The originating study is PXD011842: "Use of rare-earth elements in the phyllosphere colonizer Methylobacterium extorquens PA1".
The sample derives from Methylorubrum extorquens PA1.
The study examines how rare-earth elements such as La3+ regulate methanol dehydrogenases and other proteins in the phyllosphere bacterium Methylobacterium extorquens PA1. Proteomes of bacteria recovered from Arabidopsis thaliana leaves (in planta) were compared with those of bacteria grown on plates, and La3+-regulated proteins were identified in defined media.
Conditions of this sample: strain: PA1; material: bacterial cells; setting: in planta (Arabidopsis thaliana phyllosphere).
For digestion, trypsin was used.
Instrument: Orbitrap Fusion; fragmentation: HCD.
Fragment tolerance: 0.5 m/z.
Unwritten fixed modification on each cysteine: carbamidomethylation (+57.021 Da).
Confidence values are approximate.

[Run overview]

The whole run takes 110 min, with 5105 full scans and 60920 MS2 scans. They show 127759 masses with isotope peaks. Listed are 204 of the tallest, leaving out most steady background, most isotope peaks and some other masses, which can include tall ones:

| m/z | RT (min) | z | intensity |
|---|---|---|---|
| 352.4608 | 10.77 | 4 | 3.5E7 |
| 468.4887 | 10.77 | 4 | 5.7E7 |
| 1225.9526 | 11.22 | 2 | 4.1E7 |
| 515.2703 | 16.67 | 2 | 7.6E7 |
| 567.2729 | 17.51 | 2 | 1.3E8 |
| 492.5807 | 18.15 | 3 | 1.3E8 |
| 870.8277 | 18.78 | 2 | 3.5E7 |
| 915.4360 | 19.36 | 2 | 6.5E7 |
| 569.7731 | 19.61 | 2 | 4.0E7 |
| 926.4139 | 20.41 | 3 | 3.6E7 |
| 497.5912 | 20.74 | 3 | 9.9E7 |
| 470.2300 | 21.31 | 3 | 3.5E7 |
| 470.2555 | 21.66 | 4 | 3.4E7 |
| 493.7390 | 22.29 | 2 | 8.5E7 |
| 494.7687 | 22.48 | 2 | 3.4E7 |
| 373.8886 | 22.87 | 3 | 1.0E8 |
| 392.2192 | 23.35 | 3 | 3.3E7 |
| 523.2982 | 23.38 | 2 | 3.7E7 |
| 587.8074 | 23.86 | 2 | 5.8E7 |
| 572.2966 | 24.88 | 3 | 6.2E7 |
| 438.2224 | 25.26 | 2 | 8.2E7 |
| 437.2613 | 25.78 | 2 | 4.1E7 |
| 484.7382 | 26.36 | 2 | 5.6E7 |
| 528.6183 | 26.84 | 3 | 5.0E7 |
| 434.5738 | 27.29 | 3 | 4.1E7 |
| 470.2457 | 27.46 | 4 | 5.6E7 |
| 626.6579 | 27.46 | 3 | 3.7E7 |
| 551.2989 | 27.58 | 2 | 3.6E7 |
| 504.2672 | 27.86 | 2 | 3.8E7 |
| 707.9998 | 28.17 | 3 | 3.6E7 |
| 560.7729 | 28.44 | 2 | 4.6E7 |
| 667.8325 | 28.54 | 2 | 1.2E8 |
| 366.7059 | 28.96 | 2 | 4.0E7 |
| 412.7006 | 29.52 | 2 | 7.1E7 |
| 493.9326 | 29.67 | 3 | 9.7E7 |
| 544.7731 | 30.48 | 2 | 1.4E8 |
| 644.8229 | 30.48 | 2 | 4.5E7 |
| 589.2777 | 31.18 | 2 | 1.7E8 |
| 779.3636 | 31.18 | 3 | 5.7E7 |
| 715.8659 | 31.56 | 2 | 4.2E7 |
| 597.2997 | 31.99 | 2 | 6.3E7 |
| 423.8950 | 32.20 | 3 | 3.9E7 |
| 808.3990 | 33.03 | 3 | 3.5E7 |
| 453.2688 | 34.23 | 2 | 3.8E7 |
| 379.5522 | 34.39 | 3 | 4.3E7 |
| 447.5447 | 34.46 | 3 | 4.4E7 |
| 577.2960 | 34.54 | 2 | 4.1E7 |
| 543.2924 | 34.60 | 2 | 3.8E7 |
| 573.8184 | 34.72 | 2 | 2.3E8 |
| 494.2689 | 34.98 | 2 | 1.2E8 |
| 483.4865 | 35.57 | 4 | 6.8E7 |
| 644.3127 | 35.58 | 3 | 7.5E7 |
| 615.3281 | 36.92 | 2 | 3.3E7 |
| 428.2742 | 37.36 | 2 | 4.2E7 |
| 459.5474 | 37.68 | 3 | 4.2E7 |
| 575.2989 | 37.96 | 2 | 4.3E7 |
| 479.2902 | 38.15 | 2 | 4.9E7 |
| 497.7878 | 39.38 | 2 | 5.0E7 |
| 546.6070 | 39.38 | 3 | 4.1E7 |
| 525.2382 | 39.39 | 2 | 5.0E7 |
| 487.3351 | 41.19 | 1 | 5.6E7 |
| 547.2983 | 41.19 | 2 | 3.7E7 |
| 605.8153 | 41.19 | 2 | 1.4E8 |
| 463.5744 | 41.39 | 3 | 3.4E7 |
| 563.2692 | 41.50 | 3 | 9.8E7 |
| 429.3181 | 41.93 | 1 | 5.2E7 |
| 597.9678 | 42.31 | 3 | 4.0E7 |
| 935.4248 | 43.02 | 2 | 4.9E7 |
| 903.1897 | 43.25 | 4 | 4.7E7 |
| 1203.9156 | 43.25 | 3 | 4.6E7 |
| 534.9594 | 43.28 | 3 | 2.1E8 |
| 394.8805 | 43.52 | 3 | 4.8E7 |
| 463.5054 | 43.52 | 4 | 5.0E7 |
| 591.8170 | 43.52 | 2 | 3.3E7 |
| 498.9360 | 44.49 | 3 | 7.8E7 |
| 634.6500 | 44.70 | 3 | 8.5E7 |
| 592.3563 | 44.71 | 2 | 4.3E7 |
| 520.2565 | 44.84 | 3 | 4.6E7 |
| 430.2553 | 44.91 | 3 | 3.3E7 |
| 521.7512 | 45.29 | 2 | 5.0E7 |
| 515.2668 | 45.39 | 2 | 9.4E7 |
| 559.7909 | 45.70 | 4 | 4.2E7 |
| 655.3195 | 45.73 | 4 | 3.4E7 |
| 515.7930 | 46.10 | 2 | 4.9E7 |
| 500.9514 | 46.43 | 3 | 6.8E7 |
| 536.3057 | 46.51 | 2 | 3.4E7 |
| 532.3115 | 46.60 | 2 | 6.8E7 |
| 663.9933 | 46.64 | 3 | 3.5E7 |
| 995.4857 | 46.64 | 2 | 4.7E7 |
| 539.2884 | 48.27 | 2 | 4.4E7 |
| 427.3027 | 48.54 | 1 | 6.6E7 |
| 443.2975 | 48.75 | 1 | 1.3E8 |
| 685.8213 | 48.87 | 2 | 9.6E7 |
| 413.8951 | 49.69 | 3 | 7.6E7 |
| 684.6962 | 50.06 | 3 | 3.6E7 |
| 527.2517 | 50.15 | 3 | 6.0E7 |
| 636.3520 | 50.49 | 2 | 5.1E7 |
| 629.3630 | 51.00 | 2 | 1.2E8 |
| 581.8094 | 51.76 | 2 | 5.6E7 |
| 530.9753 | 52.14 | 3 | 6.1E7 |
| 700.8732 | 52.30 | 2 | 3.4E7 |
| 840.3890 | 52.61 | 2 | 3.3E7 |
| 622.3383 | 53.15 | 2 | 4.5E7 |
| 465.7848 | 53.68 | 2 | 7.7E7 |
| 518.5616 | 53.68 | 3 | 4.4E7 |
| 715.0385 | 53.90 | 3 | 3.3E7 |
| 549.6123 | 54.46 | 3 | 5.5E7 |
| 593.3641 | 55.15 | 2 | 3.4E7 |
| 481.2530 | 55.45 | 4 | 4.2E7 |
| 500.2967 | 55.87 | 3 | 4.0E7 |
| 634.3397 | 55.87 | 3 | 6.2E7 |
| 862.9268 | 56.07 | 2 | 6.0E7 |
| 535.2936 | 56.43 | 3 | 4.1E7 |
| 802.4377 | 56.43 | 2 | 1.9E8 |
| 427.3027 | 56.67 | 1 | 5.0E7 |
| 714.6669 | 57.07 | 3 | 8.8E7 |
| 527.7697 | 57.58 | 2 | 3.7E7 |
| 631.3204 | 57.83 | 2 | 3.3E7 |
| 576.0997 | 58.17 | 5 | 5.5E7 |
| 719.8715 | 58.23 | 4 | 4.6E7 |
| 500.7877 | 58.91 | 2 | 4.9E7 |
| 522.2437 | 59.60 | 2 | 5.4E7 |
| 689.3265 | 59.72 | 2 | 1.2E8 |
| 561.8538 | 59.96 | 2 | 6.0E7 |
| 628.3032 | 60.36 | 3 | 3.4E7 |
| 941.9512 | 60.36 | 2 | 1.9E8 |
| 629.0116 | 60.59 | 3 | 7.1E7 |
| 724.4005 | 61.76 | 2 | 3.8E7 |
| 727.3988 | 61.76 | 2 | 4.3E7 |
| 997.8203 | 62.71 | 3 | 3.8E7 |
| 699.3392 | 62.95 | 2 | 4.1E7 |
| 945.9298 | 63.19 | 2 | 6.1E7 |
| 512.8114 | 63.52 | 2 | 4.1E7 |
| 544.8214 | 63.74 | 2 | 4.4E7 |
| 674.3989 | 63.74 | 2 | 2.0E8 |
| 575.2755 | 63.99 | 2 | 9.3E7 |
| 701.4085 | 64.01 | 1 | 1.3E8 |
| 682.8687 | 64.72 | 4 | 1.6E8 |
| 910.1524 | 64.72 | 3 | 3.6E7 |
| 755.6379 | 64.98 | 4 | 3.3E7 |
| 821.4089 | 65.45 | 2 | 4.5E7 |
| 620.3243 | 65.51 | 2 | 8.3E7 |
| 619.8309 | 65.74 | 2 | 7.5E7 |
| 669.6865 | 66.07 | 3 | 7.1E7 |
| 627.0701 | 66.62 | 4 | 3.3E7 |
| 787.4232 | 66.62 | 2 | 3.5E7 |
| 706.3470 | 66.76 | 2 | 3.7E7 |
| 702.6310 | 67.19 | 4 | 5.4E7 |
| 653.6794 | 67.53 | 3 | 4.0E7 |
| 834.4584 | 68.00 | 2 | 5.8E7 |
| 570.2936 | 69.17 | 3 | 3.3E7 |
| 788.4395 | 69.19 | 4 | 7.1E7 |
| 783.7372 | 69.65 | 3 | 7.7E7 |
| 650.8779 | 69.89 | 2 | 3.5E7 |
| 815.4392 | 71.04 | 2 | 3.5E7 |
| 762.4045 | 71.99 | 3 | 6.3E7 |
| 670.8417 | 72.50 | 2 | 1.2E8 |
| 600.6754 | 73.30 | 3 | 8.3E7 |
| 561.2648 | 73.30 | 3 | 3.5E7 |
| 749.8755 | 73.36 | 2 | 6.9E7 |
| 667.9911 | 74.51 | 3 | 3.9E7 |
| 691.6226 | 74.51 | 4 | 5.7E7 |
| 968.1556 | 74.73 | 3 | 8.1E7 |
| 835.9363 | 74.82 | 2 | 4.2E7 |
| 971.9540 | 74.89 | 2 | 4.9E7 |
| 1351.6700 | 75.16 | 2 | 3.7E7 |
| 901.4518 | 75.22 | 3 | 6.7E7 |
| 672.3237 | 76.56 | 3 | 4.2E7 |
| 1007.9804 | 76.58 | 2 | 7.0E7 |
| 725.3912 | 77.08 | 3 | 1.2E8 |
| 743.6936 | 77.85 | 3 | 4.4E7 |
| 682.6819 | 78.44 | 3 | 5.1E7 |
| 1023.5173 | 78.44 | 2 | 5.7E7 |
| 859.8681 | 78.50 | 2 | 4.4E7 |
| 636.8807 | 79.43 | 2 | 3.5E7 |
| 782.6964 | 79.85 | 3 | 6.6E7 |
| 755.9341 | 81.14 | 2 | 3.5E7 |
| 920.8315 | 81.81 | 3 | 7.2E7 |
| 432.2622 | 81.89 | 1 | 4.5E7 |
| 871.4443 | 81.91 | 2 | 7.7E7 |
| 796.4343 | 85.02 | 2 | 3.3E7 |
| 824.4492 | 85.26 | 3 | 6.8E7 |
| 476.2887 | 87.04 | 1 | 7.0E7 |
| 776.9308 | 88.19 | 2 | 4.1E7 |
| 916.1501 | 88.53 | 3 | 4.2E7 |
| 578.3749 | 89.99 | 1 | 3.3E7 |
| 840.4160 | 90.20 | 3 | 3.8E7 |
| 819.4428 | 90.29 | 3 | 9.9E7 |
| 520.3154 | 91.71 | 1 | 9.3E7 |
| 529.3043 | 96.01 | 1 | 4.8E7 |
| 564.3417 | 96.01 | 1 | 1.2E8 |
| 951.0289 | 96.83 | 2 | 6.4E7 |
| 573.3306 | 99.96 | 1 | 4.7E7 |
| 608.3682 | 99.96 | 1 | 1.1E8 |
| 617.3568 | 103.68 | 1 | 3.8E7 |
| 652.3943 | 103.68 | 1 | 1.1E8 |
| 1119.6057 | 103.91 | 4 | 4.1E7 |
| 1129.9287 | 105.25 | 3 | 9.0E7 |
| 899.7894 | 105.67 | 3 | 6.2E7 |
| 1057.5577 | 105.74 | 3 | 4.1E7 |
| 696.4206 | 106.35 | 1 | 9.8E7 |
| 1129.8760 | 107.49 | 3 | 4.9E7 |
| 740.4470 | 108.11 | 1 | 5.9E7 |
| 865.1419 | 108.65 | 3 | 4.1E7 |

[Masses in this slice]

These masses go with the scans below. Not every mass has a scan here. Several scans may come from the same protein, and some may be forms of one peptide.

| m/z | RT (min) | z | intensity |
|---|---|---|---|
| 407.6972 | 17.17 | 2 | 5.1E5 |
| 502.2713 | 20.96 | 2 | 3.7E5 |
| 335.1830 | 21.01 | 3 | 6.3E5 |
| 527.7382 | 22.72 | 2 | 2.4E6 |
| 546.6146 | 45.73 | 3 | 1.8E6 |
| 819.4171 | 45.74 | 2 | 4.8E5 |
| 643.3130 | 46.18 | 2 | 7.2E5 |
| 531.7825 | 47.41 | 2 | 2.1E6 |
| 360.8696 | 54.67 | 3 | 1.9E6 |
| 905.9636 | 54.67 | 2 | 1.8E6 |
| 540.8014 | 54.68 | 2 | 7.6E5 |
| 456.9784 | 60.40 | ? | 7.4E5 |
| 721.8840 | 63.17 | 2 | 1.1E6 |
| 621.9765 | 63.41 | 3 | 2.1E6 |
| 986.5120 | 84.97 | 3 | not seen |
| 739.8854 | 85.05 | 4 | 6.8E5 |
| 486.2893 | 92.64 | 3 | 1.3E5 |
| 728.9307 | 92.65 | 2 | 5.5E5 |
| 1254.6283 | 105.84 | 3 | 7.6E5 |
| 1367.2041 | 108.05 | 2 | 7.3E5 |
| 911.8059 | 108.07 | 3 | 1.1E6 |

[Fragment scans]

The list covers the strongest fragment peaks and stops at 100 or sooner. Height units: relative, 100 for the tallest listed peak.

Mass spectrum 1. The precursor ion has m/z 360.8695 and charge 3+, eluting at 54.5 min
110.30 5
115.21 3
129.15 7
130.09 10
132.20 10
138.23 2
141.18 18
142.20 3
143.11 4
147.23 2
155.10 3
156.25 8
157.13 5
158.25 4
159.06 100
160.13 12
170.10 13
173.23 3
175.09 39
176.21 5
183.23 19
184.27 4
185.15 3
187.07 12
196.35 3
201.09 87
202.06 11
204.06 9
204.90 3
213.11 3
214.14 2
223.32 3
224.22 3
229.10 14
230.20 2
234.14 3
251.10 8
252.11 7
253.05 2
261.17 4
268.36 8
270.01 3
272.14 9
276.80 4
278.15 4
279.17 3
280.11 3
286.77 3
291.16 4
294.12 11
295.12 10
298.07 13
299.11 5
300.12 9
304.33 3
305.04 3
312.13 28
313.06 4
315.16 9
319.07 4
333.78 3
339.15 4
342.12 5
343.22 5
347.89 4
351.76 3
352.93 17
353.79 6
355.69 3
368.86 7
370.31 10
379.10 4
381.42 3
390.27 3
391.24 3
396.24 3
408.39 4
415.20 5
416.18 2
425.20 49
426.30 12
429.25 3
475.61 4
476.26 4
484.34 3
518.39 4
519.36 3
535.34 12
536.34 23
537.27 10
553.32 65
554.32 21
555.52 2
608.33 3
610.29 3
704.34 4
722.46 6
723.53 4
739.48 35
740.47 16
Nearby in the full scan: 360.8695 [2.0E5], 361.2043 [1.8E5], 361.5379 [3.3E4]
Peak annotations: 159.06 -> Imm-W; 201.09 -> a2; 553.32 -> y4; 425.20 -> y3; 175.09 -> y1; 739.48 -> y5; 312.13 -> y2; 554.32 -> y4 isotope; 740.47 -> y5 isotope; 229.10 -> b2; 426.30 -> y3 isotope; 294.12 -> y2-H2O; 370.31 -> y5 2+; 342.12 -> b3
Candidates:
* IDLWQLHR: 0.99
From: Aldo/keto reductase (Mchl_5154, B7KUX9, Methylorubrum extorquens)

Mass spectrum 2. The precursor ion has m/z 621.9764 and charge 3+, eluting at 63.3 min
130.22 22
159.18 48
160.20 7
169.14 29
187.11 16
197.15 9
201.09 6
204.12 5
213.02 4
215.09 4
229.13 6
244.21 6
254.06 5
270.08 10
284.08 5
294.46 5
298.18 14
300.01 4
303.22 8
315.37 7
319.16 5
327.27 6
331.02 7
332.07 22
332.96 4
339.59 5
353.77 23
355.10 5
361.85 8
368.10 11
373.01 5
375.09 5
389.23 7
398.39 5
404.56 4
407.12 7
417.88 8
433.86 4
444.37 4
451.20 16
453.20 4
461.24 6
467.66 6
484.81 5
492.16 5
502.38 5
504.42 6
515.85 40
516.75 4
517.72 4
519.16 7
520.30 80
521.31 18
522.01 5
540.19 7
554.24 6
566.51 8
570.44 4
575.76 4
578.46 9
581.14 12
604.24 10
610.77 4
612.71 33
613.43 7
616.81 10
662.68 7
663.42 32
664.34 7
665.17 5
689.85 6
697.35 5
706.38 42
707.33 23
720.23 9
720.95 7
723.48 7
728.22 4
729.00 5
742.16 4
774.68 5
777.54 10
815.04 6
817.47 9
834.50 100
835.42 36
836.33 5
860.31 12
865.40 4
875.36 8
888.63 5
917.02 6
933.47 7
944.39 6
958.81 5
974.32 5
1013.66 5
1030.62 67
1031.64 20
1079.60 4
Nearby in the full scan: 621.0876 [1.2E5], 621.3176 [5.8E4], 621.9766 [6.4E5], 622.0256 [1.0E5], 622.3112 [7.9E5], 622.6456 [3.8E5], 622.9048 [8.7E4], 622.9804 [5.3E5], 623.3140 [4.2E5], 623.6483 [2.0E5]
Peak annotations: 834.50 -> y7 or b7; 520.30 -> b5; 1030.62 -> y9 or b9; 159.18 -> Imm-W; 706.38 -> b6; 515.85 -> y9 2+ or b9 2+; 663.42 -> y5; 353.77 -> b6 2+; 521.31 -> b5 isotope; 451.20 -> y3; 777.54 -> y6; 817.47 -> b7-NH3 or y7-NH3; 566.51 -> y4; 417.88 -> b7 2+ or y7 2+; 664.34 -> y5 isotope; 933.47 -> y8
Candidates:
* HGPDIWQPVGNPDYLR: 0.99
From: Aldo/keto reductase (Mchl_5154, B7KUX9, Methylorubrum extorquens)

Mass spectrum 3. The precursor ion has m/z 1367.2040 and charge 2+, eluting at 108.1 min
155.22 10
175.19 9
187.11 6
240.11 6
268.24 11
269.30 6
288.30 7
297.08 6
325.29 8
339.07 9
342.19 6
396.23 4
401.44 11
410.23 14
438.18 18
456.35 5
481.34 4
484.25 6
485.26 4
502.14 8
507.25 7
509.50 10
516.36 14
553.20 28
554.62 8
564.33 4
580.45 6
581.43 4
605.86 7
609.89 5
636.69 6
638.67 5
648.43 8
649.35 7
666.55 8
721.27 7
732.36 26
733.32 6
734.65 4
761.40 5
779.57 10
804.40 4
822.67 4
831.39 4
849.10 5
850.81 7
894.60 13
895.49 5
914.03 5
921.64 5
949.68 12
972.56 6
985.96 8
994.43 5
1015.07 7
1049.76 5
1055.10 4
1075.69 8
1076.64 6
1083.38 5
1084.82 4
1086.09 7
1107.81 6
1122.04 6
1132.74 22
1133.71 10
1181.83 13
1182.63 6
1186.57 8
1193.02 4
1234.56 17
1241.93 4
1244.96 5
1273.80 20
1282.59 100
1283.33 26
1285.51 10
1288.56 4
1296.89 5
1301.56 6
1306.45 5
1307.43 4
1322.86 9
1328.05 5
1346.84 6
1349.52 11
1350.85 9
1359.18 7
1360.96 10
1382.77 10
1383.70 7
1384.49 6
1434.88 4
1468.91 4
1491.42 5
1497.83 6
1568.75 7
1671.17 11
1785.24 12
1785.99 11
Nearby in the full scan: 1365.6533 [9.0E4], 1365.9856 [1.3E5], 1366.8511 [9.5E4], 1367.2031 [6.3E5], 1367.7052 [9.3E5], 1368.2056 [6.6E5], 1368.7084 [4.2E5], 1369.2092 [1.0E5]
Peak annotations: 1282.59 -> y24 2+; 732.36 -> y6; 1132.74 -> y10; 438.18 -> b5; 516.36 -> y4; 410.23 -> a5; 949.68 -> b10; 268.24 -> b3; 401.44 -> y3; 1382.77 -> y12; 1133.71 -> y10 isotope; 175.19 -> y1; 1322.86 -> y25-H2O 2+; 325.29 -> b4; 1075.69 -> y9; 1568.75 -> y14; 1383.70 -> y12 isotope; 288.30 -> y2; 1076.64 -> y9 isotope; 1497.83 -> y13; 240.11 -> a3; 580.45 -> a7; 733.32 -> y6 isotope; 921.64 -> a10; 831.39 -> y7
Candidates:
* AVPGLGIDLIDTADSYGPFVSEDLIR: 0.99
From: Aldo/keto reductase (Mchl_5154, B7KUX9, Methylorubrum extorquens)

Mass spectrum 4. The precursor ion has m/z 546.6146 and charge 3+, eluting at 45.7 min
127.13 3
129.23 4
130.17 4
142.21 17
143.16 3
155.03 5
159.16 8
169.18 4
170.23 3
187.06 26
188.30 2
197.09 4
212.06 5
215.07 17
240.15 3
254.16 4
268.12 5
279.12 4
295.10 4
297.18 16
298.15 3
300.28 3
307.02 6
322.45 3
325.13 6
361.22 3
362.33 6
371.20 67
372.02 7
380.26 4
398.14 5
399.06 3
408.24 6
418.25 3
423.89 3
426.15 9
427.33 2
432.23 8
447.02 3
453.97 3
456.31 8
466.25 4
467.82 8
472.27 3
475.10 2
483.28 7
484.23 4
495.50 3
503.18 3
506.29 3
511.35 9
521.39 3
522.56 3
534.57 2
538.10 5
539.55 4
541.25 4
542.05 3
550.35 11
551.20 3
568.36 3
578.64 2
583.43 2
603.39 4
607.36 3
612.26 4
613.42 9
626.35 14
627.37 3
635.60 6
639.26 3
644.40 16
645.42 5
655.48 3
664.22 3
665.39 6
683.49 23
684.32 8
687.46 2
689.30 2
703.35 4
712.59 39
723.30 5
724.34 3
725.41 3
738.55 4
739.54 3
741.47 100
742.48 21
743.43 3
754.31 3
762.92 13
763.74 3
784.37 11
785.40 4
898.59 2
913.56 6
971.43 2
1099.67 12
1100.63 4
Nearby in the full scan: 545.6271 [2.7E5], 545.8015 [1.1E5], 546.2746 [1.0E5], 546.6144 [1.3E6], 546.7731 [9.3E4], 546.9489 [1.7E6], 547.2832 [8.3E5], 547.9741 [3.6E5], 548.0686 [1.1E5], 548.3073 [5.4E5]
Peak annotations: 741.47 -> y6; 371.20 -> y6 2+; 712.59 -> y13 2+; 187.06 -> a2; 742.48 -> y6 isotope; 215.07 -> b2; 644.40 -> y5; 626.35 -> y5-H2O or y11-H2O 2+; 762.92 -> y14 2+; 1099.67 -> y9; 550.35 -> y9 2+; 426.15 -> b5; 511.35 -> a6; 456.31 -> y12 3+; 159.16 -> Imm-W; 432.23 -> y3; 913.56 -> y8; 645.42 -> y5 isotope; 1100.63 -> y9 isotope; 427.33 -> b5 isotope
Candidates:
* ITGPGIWGDPPDREK: 0.99
From: Aldo/keto reductase (Mchl_5154, B7KUX9, Methylorubrum extorquens)

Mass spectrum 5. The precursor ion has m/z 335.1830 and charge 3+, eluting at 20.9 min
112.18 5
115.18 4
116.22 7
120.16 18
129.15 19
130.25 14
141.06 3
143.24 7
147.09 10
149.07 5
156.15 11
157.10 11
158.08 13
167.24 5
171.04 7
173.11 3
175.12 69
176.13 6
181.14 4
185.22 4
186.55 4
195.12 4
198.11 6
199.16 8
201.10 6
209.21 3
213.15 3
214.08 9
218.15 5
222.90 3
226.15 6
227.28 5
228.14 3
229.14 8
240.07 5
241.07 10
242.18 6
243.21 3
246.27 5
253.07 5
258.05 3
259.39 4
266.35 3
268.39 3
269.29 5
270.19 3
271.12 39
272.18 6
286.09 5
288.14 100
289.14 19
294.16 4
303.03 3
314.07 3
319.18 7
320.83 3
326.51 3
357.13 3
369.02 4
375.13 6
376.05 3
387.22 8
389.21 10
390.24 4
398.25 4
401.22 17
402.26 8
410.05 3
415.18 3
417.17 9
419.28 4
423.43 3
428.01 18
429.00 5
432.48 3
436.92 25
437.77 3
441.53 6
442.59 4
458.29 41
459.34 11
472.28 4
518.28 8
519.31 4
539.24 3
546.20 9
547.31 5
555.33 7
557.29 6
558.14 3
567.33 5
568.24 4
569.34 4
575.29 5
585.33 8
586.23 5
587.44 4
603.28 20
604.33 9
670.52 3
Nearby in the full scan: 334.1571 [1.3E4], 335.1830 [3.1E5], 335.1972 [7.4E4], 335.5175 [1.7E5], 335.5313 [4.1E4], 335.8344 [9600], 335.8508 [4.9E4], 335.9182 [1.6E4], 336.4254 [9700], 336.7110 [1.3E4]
Peak annotations: 288.14 -> y2 or b2; 175.12 -> y1; 458.29 -> y4; 271.12 -> b2-NH3 or y2-NH3; 436.92 -> y7 2+; 603.28 -> b5; 401.22 -> y3; 158.08 -> y1-NH3; 157.10 -> y1-H2O; 459.34 -> y4 isotope; 389.21 -> a3; 417.17 -> b3; 546.20 -> b4; 604.33 -> b5 isotope
Candidates:
* MREEGLIR: 0.99
From: Aldo/keto reductase (Mchl_5154, B7KUX9, Methylorubrum extorquens)

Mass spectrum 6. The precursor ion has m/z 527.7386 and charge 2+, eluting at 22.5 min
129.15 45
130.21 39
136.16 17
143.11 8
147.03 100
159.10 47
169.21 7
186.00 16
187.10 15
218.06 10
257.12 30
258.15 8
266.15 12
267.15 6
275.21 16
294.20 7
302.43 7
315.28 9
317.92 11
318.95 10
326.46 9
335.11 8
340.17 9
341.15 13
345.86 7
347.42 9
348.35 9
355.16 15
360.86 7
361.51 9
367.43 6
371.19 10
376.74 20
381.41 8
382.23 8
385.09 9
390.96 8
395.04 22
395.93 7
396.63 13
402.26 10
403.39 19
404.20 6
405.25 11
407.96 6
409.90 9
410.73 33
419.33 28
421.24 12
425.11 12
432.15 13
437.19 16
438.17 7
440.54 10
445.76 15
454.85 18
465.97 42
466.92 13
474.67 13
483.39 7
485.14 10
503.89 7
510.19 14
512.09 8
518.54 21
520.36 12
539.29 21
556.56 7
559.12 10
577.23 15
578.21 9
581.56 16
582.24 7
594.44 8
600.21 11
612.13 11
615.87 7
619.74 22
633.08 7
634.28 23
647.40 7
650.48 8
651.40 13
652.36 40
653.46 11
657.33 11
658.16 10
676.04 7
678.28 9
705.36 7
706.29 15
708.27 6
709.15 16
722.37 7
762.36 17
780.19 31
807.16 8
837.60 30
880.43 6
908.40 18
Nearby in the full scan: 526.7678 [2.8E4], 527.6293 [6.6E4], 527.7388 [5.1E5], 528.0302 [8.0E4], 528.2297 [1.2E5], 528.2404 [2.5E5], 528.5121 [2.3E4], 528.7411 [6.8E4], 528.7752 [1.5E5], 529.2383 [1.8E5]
Peak annotations: 147.03 -> y2; 159.10 -> Imm-W; 129.15 -> b2; 652.36 -> b6; 780.19 -> b7; 837.60 -> b8; 257.12 -> y4-H2O; 634.28 -> b6-H2O; 395.04 -> b4; 403.39 -> y5; 908.40 -> b9; 762.36 -> b7-H2O; 275.21 -> y4; 266.15 -> b3; 653.46 -> b6 isotope; 218.06 -> y3; 395.93 -> b4 isotope; 404.20 -> y5 isotope; 880.43 -> a9
Candidates:
* AGHEAWQGAGA: 0.99
From: Aldo/keto reductase (Mchl_5154, B7KUX9, Methylorubrum extorquens)

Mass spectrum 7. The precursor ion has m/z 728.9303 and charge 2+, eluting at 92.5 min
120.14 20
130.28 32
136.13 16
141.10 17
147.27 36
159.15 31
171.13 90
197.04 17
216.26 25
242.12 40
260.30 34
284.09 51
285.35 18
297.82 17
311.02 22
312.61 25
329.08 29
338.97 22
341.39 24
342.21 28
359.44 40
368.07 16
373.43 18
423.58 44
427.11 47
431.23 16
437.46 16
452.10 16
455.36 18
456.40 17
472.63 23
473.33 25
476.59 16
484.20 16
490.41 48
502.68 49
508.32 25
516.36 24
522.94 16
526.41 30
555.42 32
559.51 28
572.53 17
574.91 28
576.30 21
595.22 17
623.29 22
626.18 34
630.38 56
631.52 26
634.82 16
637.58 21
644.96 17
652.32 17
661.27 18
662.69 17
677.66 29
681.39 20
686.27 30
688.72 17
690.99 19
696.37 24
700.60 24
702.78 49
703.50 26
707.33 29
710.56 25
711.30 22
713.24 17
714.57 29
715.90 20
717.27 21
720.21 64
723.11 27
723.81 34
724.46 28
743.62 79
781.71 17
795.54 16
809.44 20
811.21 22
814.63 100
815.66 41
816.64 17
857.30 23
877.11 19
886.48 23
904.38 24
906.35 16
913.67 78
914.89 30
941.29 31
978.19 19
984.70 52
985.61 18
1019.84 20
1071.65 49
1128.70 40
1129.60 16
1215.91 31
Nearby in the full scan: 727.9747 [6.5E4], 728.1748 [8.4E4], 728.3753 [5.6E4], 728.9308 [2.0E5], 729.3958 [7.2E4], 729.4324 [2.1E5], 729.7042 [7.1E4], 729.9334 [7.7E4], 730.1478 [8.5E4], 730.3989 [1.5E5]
Peak annotations: 814.63 -> y7; 171.13 -> b2; 743.62 -> y6; 913.67 -> y8; 720.21 -> p-H2O 2+; 630.38 -> y5; 984.70 -> y9; 1071.65 -> y10; 815.66 -> y7 isotope; 242.12 -> b3; 1128.70 -> y11; 147.27 -> y1; 260.30 -> y2; 1215.91 -> y12; 159.15 -> Imm-W; 714.57 -> b9; 329.08 -> b4; 559.51 -> y4; 631.52 -> y5 isotope; 473.33 -> b6; 696.37 -> b9-H2O; 809.44 -> b10-H2O; 373.43 -> y3; 455.36 -> b6-H2O; 985.61 -> y9 isotope; 1129.60 -> y11 isotope
Candidates:
* LGASGSAVALAWLLK: 0.99
From: Aldo/keto reductase (Mchl_5154, B7KUX9, Methylorubrum extorquens)

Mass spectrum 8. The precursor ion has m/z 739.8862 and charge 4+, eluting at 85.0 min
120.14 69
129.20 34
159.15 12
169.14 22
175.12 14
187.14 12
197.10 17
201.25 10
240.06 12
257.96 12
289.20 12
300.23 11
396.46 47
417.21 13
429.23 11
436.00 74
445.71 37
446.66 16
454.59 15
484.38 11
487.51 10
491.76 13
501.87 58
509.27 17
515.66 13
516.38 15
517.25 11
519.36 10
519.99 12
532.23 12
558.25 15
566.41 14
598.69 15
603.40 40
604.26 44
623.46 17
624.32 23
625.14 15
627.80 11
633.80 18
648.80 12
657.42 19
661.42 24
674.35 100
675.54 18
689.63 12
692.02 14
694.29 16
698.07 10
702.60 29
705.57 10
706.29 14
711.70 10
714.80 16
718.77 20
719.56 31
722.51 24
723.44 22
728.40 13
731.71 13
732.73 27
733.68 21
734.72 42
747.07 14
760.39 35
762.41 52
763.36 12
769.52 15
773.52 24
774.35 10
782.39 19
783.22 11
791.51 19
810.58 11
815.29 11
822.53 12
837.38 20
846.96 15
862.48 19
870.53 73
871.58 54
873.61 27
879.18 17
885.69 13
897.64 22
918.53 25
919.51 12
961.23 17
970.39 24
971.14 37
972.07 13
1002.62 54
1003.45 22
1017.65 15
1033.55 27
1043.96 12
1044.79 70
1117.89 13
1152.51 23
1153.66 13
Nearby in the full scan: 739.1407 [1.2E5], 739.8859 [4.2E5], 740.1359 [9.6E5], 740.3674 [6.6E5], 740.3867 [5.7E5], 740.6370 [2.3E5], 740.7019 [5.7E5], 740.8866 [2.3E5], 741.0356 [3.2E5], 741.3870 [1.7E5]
Peak annotations: 674.35 -> y6; 436.00 -> y8 2+; 870.53 -> y8; 120.14 -> Imm-F; 603.40 -> y5; 773.52 -> y7; 722.51 -> b7; 1152.51 -> b11; 657.42 -> y6-NH3; 791.51 -> b8-H2O; 675.54 -> y6 isotope; 623.46 -> b6; 1017.65 -> y9; 516.38 -> y4; 175.12 -> y1; 417.21 -> y3; 1153.66 -> b11 isotope; 289.20 -> y2; 698.07 -> b13 2+; 519.36 -> b10 2+; 774.35 -> y7 isotope
Candidates:
* HVGLSEVSVEDIEAAQKFFPVASVQNR: 0.99
From: Aldo/keto reductase (Mchl_5154, B7KUX9, Methylorubrum extorquens)

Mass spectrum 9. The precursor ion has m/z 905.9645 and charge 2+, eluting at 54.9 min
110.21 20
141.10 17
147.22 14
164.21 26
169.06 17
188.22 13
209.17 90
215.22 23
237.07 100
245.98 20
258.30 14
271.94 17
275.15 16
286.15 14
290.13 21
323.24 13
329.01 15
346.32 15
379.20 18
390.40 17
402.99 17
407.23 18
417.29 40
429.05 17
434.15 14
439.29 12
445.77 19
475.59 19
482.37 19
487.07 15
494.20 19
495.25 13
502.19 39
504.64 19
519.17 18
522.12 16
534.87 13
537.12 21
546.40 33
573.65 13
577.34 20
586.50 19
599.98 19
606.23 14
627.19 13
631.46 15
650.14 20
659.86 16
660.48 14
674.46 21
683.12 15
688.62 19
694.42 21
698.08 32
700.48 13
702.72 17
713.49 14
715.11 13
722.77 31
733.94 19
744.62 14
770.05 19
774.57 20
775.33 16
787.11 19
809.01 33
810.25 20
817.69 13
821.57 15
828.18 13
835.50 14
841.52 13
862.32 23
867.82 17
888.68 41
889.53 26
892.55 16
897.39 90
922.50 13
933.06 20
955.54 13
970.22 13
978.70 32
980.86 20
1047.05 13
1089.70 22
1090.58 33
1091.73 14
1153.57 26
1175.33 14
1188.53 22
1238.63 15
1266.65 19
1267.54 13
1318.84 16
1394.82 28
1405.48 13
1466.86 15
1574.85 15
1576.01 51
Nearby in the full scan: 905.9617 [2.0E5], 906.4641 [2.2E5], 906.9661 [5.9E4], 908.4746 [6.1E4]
Peak annotations: 237.07 -> b2; 209.17 -> a2; 897.39 -> p-H2O 2+; 417.29 -> y4; 502.19 -> y9 2+; 546.40 -> y5; 698.08 -> b13 2+; 1394.82 -> b13; 1188.53 -> y11; 1089.70 -> y10; 694.42 -> a7; 774.57 -> y7; 494.20 -> b5; 407.23 -> b4; 275.15 -> y2; 346.32 -> y3; 1574.85 -> y15; 147.22 -> y1; 258.30 -> y2-NH3
Candidates:
* HVGLSEVSVEDIEAAQK: 0.99
From: Aldo/keto reductase (Mchl_5154, B7KUX9, Methylorubrum extorquens)

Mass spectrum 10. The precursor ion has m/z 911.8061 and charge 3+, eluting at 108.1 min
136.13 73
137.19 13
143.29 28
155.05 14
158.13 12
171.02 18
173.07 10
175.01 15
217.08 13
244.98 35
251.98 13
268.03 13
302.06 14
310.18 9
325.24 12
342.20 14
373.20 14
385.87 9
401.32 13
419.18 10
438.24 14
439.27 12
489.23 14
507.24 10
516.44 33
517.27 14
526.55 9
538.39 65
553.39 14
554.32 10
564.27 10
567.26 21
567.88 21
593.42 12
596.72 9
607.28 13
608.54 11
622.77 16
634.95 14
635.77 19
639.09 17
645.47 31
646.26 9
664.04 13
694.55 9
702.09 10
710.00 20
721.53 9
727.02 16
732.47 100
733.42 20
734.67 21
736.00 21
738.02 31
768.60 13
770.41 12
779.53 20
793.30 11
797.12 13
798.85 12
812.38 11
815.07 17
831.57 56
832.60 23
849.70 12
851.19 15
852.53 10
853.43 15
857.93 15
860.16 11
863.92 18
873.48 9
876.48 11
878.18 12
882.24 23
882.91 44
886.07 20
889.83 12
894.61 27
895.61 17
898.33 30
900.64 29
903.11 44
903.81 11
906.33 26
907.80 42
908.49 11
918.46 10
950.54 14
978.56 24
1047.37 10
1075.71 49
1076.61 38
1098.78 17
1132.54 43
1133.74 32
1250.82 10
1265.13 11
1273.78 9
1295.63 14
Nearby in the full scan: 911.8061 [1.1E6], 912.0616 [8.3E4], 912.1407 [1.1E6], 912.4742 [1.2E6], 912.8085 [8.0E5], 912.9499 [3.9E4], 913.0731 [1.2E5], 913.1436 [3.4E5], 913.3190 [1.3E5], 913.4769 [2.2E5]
Same neutral mass as scan 3, in a different charge state and at about the same time. Shared peaks include scan 3's b4, y3, y4, y6, y7, y9 and y10.
Peak annotations: 732.47 -> y6; 136.13 -> Imm-Y; 538.39 -> y9 2+; 831.57 -> y7; 1075.71 -> y9; 1132.54 -> y10; 1076.61 -> y9 isotope; 516.44 -> y4; 1133.74 -> y10 isotope; 645.47 -> y5; 978.56 -> y8; 832.60 -> y7 isotope; 733.42 -> y6 isotope; 1295.63 -> y11; 517.27 -> y4 isotope; 401.32 -> y3; 325.24 -> b4; 608.54 -> b7
Candidates:
* AVPGLGIDLIDTADSYGPFVSEDLIR: 0.99
From: Aldo/keto reductase (Mchl_5154, B7KUX9, Methylorubrum extorquens)

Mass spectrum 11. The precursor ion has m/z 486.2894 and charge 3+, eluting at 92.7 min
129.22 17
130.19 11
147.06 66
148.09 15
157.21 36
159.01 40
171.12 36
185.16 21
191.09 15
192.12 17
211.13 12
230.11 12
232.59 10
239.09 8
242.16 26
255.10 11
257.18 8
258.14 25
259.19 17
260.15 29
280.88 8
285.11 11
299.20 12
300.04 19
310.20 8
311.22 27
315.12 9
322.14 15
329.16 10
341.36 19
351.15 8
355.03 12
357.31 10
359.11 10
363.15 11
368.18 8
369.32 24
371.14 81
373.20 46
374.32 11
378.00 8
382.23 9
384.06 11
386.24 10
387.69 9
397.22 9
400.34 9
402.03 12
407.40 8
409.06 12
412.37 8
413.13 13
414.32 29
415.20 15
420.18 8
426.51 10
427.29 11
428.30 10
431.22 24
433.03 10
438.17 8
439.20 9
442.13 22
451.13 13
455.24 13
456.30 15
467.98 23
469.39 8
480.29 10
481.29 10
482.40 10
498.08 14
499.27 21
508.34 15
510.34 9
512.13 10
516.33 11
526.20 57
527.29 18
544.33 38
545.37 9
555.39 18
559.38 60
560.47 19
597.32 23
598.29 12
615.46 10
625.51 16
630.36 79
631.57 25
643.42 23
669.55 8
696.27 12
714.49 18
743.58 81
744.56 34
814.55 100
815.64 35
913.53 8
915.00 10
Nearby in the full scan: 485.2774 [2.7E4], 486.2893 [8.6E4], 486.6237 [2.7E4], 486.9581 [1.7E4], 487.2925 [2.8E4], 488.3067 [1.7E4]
Same neutral mass as scan 7, in a different charge state and at about the same time. Shared peaks include that scan's y1, y2, y3, y4, y5, y6, y7 and y8.
Peak annotations: 814.55 -> y7; 743.58 -> y6; 630.36 -> y5; 147.06 -> y1; 559.38 -> y4; 373.20 -> y3; 159.01 -> Imm-W; 544.33 -> b7; 171.12 -> b2; 815.64 -> y7 isotope; 744.56 -> y6 isotope; 414.32 -> b10 2+; 260.15 -> y2; 311.22 -> b4-H2O; 242.16 -> b3; 643.42 -> b8; 560.47 -> y4 isotope; 714.49 -> b9; 322.14 -> b8 2+; 455.24 -> b6-H2O; 374.32 -> y3 isotope; 386.24 -> b5; 329.16 -> b4; 545.37 -> b7 isotope; 913.53 -> y8; 368.18 -> b5-H2O
Candidates:
* LGASGSAVALAWLLK: 0.99
From: Aldo/keto reductase (Mchl_5154, B7KUX9, Methylorubrum extorquens)

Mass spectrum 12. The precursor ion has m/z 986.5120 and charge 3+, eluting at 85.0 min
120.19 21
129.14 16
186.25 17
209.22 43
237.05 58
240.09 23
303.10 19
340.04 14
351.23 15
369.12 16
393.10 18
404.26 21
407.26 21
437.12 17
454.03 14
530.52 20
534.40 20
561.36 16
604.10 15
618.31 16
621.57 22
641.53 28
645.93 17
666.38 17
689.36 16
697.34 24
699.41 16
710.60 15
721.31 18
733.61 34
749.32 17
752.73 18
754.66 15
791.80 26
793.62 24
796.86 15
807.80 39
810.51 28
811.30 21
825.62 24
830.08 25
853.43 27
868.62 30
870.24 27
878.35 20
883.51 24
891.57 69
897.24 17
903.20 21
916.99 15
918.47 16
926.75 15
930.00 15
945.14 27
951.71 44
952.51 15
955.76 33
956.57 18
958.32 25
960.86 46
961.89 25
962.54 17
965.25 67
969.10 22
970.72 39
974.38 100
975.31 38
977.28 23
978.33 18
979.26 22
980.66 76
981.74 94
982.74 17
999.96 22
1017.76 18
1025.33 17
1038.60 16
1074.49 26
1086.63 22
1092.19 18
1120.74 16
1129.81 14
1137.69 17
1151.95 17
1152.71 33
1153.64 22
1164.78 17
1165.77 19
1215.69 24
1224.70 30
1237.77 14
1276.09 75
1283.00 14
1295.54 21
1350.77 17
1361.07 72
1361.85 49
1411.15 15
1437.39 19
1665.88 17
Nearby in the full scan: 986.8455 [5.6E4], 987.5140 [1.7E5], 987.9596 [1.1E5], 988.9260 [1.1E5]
Peak annotations: 1276.09 -> y23 2+; 1361.07 -> y25 2+; 237.05 -> b2; 960.86 -> y17 2+; 209.22 -> a2 or y3 2+; 970.72 -> b18 2+; 733.61 -> b14 2+; 1152.71 -> b11; 853.43 -> y8-NH3; 870.24 -> y8; 1074.49 -> y19 2+; 1153.64 -> b11 isotope; 407.26 -> b4; 120.19 -> Imm-F; 903.20 -> y16 2+; 897.24 -> b17 2+; 1025.33 -> y18 2+
Candidates:
* HVGLSEVSVEDIEAAQKFFPVASVQNR with an M+1 precursor: 0.65
From: Aldo/keto reductase (Mchl_5154, B7KUX9, Methylorubrum extorquens), if the peptide is right

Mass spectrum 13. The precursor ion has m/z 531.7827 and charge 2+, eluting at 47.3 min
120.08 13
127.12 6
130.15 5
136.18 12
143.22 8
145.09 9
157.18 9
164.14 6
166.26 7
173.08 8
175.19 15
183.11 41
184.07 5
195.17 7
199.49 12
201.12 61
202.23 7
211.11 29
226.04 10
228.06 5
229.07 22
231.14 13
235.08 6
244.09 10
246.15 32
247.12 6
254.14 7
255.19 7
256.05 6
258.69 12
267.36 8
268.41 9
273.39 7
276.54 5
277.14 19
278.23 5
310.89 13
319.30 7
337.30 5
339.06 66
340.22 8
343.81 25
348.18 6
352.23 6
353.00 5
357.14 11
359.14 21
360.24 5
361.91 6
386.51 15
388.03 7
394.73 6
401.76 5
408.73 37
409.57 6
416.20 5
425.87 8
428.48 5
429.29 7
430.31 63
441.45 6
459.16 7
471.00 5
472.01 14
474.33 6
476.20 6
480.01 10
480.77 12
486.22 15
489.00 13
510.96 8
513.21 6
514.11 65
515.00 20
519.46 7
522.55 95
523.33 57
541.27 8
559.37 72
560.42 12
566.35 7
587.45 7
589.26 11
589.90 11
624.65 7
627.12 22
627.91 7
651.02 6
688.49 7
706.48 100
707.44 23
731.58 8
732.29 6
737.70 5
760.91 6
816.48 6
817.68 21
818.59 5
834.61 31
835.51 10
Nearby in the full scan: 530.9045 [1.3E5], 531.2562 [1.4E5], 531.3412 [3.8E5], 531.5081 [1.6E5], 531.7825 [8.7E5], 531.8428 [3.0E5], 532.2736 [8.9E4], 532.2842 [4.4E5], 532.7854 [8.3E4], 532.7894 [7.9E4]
Peak annotations: 706.48 -> y6; 522.55 -> p-H2O 2+; 559.37 -> y5; 430.31 -> y4; 201.12 -> a2; 246.15 -> y2; 834.61 -> y7; 211.11 -> b2-H2O; 707.44 -> y6 isotope; 229.07 -> b2; 359.14 -> y3; 486.22 -> b4-H2O; 175.19 -> y1; 120.08 -> Imm-F; 560.42 -> y5 isotope; 357.14 -> b3; 835.51 -> y7 isotope; 157.18 -> y1-H2O; 541.27 -> y5-H2O; 688.49 -> y6-H2O; 816.48 -> y7-H2O; 360.24 -> y3 isotope
Candidates:
* EVQFEAIAR: 0.99
From: Aldo/keto reductase (Mchl_5154, B7KUX9, Methylorubrum extorquens)

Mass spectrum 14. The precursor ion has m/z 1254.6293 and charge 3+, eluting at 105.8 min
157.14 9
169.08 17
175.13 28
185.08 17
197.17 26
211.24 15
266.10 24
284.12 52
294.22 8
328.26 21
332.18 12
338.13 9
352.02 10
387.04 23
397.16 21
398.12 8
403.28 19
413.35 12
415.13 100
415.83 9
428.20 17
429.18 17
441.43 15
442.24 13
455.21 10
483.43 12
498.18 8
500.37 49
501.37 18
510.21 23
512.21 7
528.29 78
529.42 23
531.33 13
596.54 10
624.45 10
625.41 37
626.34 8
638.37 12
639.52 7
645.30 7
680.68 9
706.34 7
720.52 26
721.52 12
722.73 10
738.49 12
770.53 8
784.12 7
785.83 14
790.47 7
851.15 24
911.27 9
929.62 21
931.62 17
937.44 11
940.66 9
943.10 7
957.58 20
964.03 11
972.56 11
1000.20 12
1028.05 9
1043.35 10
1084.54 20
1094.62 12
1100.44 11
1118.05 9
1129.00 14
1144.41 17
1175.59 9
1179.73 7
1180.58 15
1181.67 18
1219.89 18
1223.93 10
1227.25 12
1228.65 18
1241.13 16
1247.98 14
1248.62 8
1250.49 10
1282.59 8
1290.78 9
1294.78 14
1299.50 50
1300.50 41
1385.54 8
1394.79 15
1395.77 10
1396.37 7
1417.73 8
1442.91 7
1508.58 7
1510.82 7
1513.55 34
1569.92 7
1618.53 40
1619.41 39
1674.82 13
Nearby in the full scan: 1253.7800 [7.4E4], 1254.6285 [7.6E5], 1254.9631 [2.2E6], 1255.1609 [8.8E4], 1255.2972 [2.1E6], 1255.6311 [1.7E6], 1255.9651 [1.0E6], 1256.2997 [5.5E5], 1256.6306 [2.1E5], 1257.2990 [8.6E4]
Peak annotations: 415.13 -> b4; 528.29 -> b5; 284.12 -> b3; 1299.50 -> y25 2+; 625.41 -> b6; 175.13 -> y1; 720.52 -> y6 or b7-H2O; 266.10 -> b3-H2O; 510.21 -> b5-H2O; 529.42 -> b5 isotope; 397.16 -> b4-H2O; 403.28 -> y3; 185.08 -> b2; 1394.79 -> y12; 1180.58 -> y10; 1674.82 -> y33 2+; 738.49 -> b7; 1250.49 -> y24 2+; 1395.77 -> y12 isotope; 1175.59 -> b25-H2O 2+; 157.14 -> a2 or y1-H2O; 626.34 -> b6 isotope; 1248.62 -> p-H2O 3+; 1282.59 -> b27-H2O 2+; 1569.92 -> b16
Candidates:
* SPVMLPIPGTGDPGHLAENAAGATLTLSEEDFAVLDR: 0.90
From: Aldo/keto reductase (Mchl_5154, B7KUX9, Methylorubrum extorquens)

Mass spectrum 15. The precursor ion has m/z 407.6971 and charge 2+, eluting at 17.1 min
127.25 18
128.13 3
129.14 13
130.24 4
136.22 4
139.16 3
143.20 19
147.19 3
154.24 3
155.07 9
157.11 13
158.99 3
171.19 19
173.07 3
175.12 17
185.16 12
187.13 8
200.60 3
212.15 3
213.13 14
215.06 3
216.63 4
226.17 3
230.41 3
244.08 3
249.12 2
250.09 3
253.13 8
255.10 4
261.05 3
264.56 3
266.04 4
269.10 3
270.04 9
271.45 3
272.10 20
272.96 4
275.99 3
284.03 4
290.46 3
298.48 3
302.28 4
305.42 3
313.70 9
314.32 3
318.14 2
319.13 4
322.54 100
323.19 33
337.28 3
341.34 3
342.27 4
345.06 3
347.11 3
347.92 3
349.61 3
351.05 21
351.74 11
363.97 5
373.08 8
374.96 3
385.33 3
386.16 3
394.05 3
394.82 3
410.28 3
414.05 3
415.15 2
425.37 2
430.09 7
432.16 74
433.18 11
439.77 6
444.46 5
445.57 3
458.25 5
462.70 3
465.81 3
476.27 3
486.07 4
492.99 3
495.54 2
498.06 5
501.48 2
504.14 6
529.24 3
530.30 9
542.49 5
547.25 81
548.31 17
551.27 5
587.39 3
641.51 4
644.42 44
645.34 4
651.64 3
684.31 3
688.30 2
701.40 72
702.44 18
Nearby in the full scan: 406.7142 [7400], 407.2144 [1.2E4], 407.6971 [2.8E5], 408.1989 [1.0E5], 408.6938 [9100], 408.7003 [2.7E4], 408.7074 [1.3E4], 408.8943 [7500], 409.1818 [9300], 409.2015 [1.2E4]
Peak annotations: 322.54 -> y5 2+; 547.25 -> y4; 432.16 -> y3; 701.40 -> y6; 644.42 -> y5; 272.10 -> y2; 143.20 -> a2; 171.19 -> b2; 702.44 -> y6 isotope; 175.12 -> y1; 548.31 -> y4 isotope; 157.11 -> y1-H2O; 433.18 -> y3 isotope; 530.30 -> y4-NH3; 645.34 -> y5 isotope
Candidates:
* IGPDCPR: 0.99
From: Aldo/keto reductase (Mchl_5154, B7KUX9, Methylorubrum extorquens)

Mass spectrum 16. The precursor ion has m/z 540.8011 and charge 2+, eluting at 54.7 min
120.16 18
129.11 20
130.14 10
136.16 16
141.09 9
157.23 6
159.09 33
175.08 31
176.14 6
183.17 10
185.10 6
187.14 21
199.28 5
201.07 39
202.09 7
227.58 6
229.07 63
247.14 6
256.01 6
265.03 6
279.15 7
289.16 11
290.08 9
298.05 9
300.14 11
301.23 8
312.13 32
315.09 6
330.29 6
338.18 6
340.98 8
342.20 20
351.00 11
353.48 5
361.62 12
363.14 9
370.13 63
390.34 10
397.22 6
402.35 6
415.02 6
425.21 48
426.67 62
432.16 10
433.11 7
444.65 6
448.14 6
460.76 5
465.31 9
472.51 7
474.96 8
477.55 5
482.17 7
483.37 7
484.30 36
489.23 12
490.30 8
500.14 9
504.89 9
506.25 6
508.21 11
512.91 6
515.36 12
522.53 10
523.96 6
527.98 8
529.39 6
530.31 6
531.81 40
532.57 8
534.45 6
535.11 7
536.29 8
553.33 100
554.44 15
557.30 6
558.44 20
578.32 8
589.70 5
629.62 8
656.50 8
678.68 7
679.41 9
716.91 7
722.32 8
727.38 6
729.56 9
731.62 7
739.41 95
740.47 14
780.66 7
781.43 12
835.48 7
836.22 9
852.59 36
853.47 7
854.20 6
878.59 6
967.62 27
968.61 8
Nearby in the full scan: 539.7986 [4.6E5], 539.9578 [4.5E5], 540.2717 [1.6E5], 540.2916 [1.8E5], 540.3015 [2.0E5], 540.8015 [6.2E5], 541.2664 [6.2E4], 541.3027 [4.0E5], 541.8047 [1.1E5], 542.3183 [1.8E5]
Same neutral mass as scan 1, at another charge and at about the same time. Recurring here: that scan's b2, b3, y1, y2, y3, y4, y5 and y5 2+.
Peak annotations: 553.33 -> y4; 739.41 -> y5; 229.07 -> b2; 370.13 -> y5 2+; 426.67 -> y6 2+; 425.21 -> y3; 531.81 -> p-H2O 2+; 201.07 -> a2; 484.30 -> y7 2+; 852.59 -> y6; 159.09 -> Imm-W; 312.13 -> y2; 175.08 -> y1; 967.62 -> y7; 342.20 -> b3; 554.44 -> y4 isotope; 740.47 -> y5 isotope; 968.61 -> y7 isotope; 536.29 -> y4-NH3; 853.47 -> y6 isotope; 835.48 -> y6-NH3
Candidates:
* IDLWQLHR: 0.99
From: Aldo/keto reductase (Mchl_5154, B7KUX9, Methylorubrum extorquens)

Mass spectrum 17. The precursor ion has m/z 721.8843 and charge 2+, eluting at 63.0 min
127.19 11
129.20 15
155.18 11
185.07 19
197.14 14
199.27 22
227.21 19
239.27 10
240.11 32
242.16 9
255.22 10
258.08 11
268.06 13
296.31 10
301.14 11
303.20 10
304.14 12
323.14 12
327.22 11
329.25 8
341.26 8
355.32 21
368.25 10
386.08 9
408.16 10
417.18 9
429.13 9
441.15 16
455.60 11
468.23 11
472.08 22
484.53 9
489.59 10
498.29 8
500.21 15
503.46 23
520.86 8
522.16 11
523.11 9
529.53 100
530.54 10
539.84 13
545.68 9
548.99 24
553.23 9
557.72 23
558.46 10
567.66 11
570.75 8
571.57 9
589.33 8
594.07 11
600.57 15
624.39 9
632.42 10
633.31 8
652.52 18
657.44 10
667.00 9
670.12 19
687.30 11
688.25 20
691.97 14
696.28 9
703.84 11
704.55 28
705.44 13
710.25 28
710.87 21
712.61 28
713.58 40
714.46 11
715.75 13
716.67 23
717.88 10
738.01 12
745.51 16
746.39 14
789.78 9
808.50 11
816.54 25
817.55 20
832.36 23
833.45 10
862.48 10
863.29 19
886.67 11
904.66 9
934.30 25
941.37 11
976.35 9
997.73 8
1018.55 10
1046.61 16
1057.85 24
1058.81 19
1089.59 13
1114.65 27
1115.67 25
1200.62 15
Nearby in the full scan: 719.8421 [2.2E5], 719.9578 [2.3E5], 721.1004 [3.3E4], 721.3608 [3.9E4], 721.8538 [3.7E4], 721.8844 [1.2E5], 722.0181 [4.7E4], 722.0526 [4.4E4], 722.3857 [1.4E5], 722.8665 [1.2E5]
Peak annotations: 529.53 -> y11 2+; 240.11 -> b3-H2O; 1114.65 -> y12; 816.54 -> y8; 1115.67 -> y12 isotope; 1057.85 -> y11; 503.46 -> y5; 1058.81 -> y11 isotope; 745.51 -> y7; 127.19 -> b2-H2O; 258.08 -> b3; 368.25 -> b5-H2O; 303.20 -> y3; 632.42 -> y6; 329.25 -> b4
Candidates:
* GSLAGPGSALESIAGR: 0.99
From: Aldo/keto reductase (Mchl_5154, B7KUX9, Methylorubrum extorquens)

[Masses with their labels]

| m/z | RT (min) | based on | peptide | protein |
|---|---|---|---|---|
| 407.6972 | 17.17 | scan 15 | IGPDCPR | Aldo/keto reductase (B7KUX9) |
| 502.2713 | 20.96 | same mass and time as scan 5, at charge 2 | MREEGLIR | Aldo/keto reductase (B7KUX9) |
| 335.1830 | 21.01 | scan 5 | MREEGLIR | Aldo/keto reductase (B7KUX9) |
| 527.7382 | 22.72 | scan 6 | AGHEAWQGAGA | Aldo/keto reductase (B7KUX9) |
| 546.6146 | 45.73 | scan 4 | ITGPGIWGDPPDREK | Aldo/keto reductase (B7KUX9) |
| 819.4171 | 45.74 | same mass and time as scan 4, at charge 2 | ITGPGIWGDPPDREK | Aldo/keto reductase (B7KUX9) |
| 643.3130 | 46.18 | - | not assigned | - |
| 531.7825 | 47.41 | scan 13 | EVQFEAIAR | Aldo/keto reductase (B7KUX9) |
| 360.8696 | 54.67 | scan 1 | IDLWQLHR | Aldo/keto reductase (B7KUX9) |
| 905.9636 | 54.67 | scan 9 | HVGLSEVSVEDIEAAQK | Aldo/keto reductase (B7KUX9) |
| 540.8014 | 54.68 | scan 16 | IDLWQLHR | Aldo/keto reductase (B7KUX9) |
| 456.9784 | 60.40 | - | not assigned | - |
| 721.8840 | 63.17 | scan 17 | GSLAGPGSALESIAGR | Aldo/keto reductase (B7KUX9) |
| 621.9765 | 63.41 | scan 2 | HGPDIWQPVGNPDYLR | Aldo/keto reductase (B7KUX9) |
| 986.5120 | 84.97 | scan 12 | HVGLSEVSVEDIEAAQKFFPVASVQNR with an M+1 precursor (uncertain) | Aldo/keto reductase (B7KUX9), if the peptide is right |
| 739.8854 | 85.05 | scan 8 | HVGLSEVSVEDIEAAQKFFPVASVQNR | Aldo/keto reductase (B7KUX9) |
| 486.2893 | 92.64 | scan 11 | LGASGSAVALAWLLK | Aldo/keto reductase (B7KUX9) |
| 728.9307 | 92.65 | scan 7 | LGASGSAVALAWLLK | Aldo/keto reductase (B7KUX9) |
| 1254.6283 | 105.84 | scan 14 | SPVMLPIPGTGDPGHLAENAAGATLTLSEEDFAVLDR | Aldo/keto reductase (B7KUX9) |
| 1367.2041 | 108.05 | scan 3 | AVPGLGIDLIDTADSYGPFVSEDLIR | Aldo/keto reductase (B7KUX9) |
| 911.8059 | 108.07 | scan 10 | AVPGLGIDLIDTADSYGPFVSEDLIR | Aldo/keto reductase (B7KUX9) |

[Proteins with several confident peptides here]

- Scans 1, 2, 3, 4, 5, 6, 7, 8, 9, 10, 11, 13, 14, 15, 16 and 17: 13 peptides of Aldo/keto reductase (Mchl_5154, B7KUX9, Methylorubrum extorquens). These scans cover residues 28-42, 49-74, 94-109, 124-182, 213-243 and 245-292 of its 292 residues. Scan 12 may belong here too.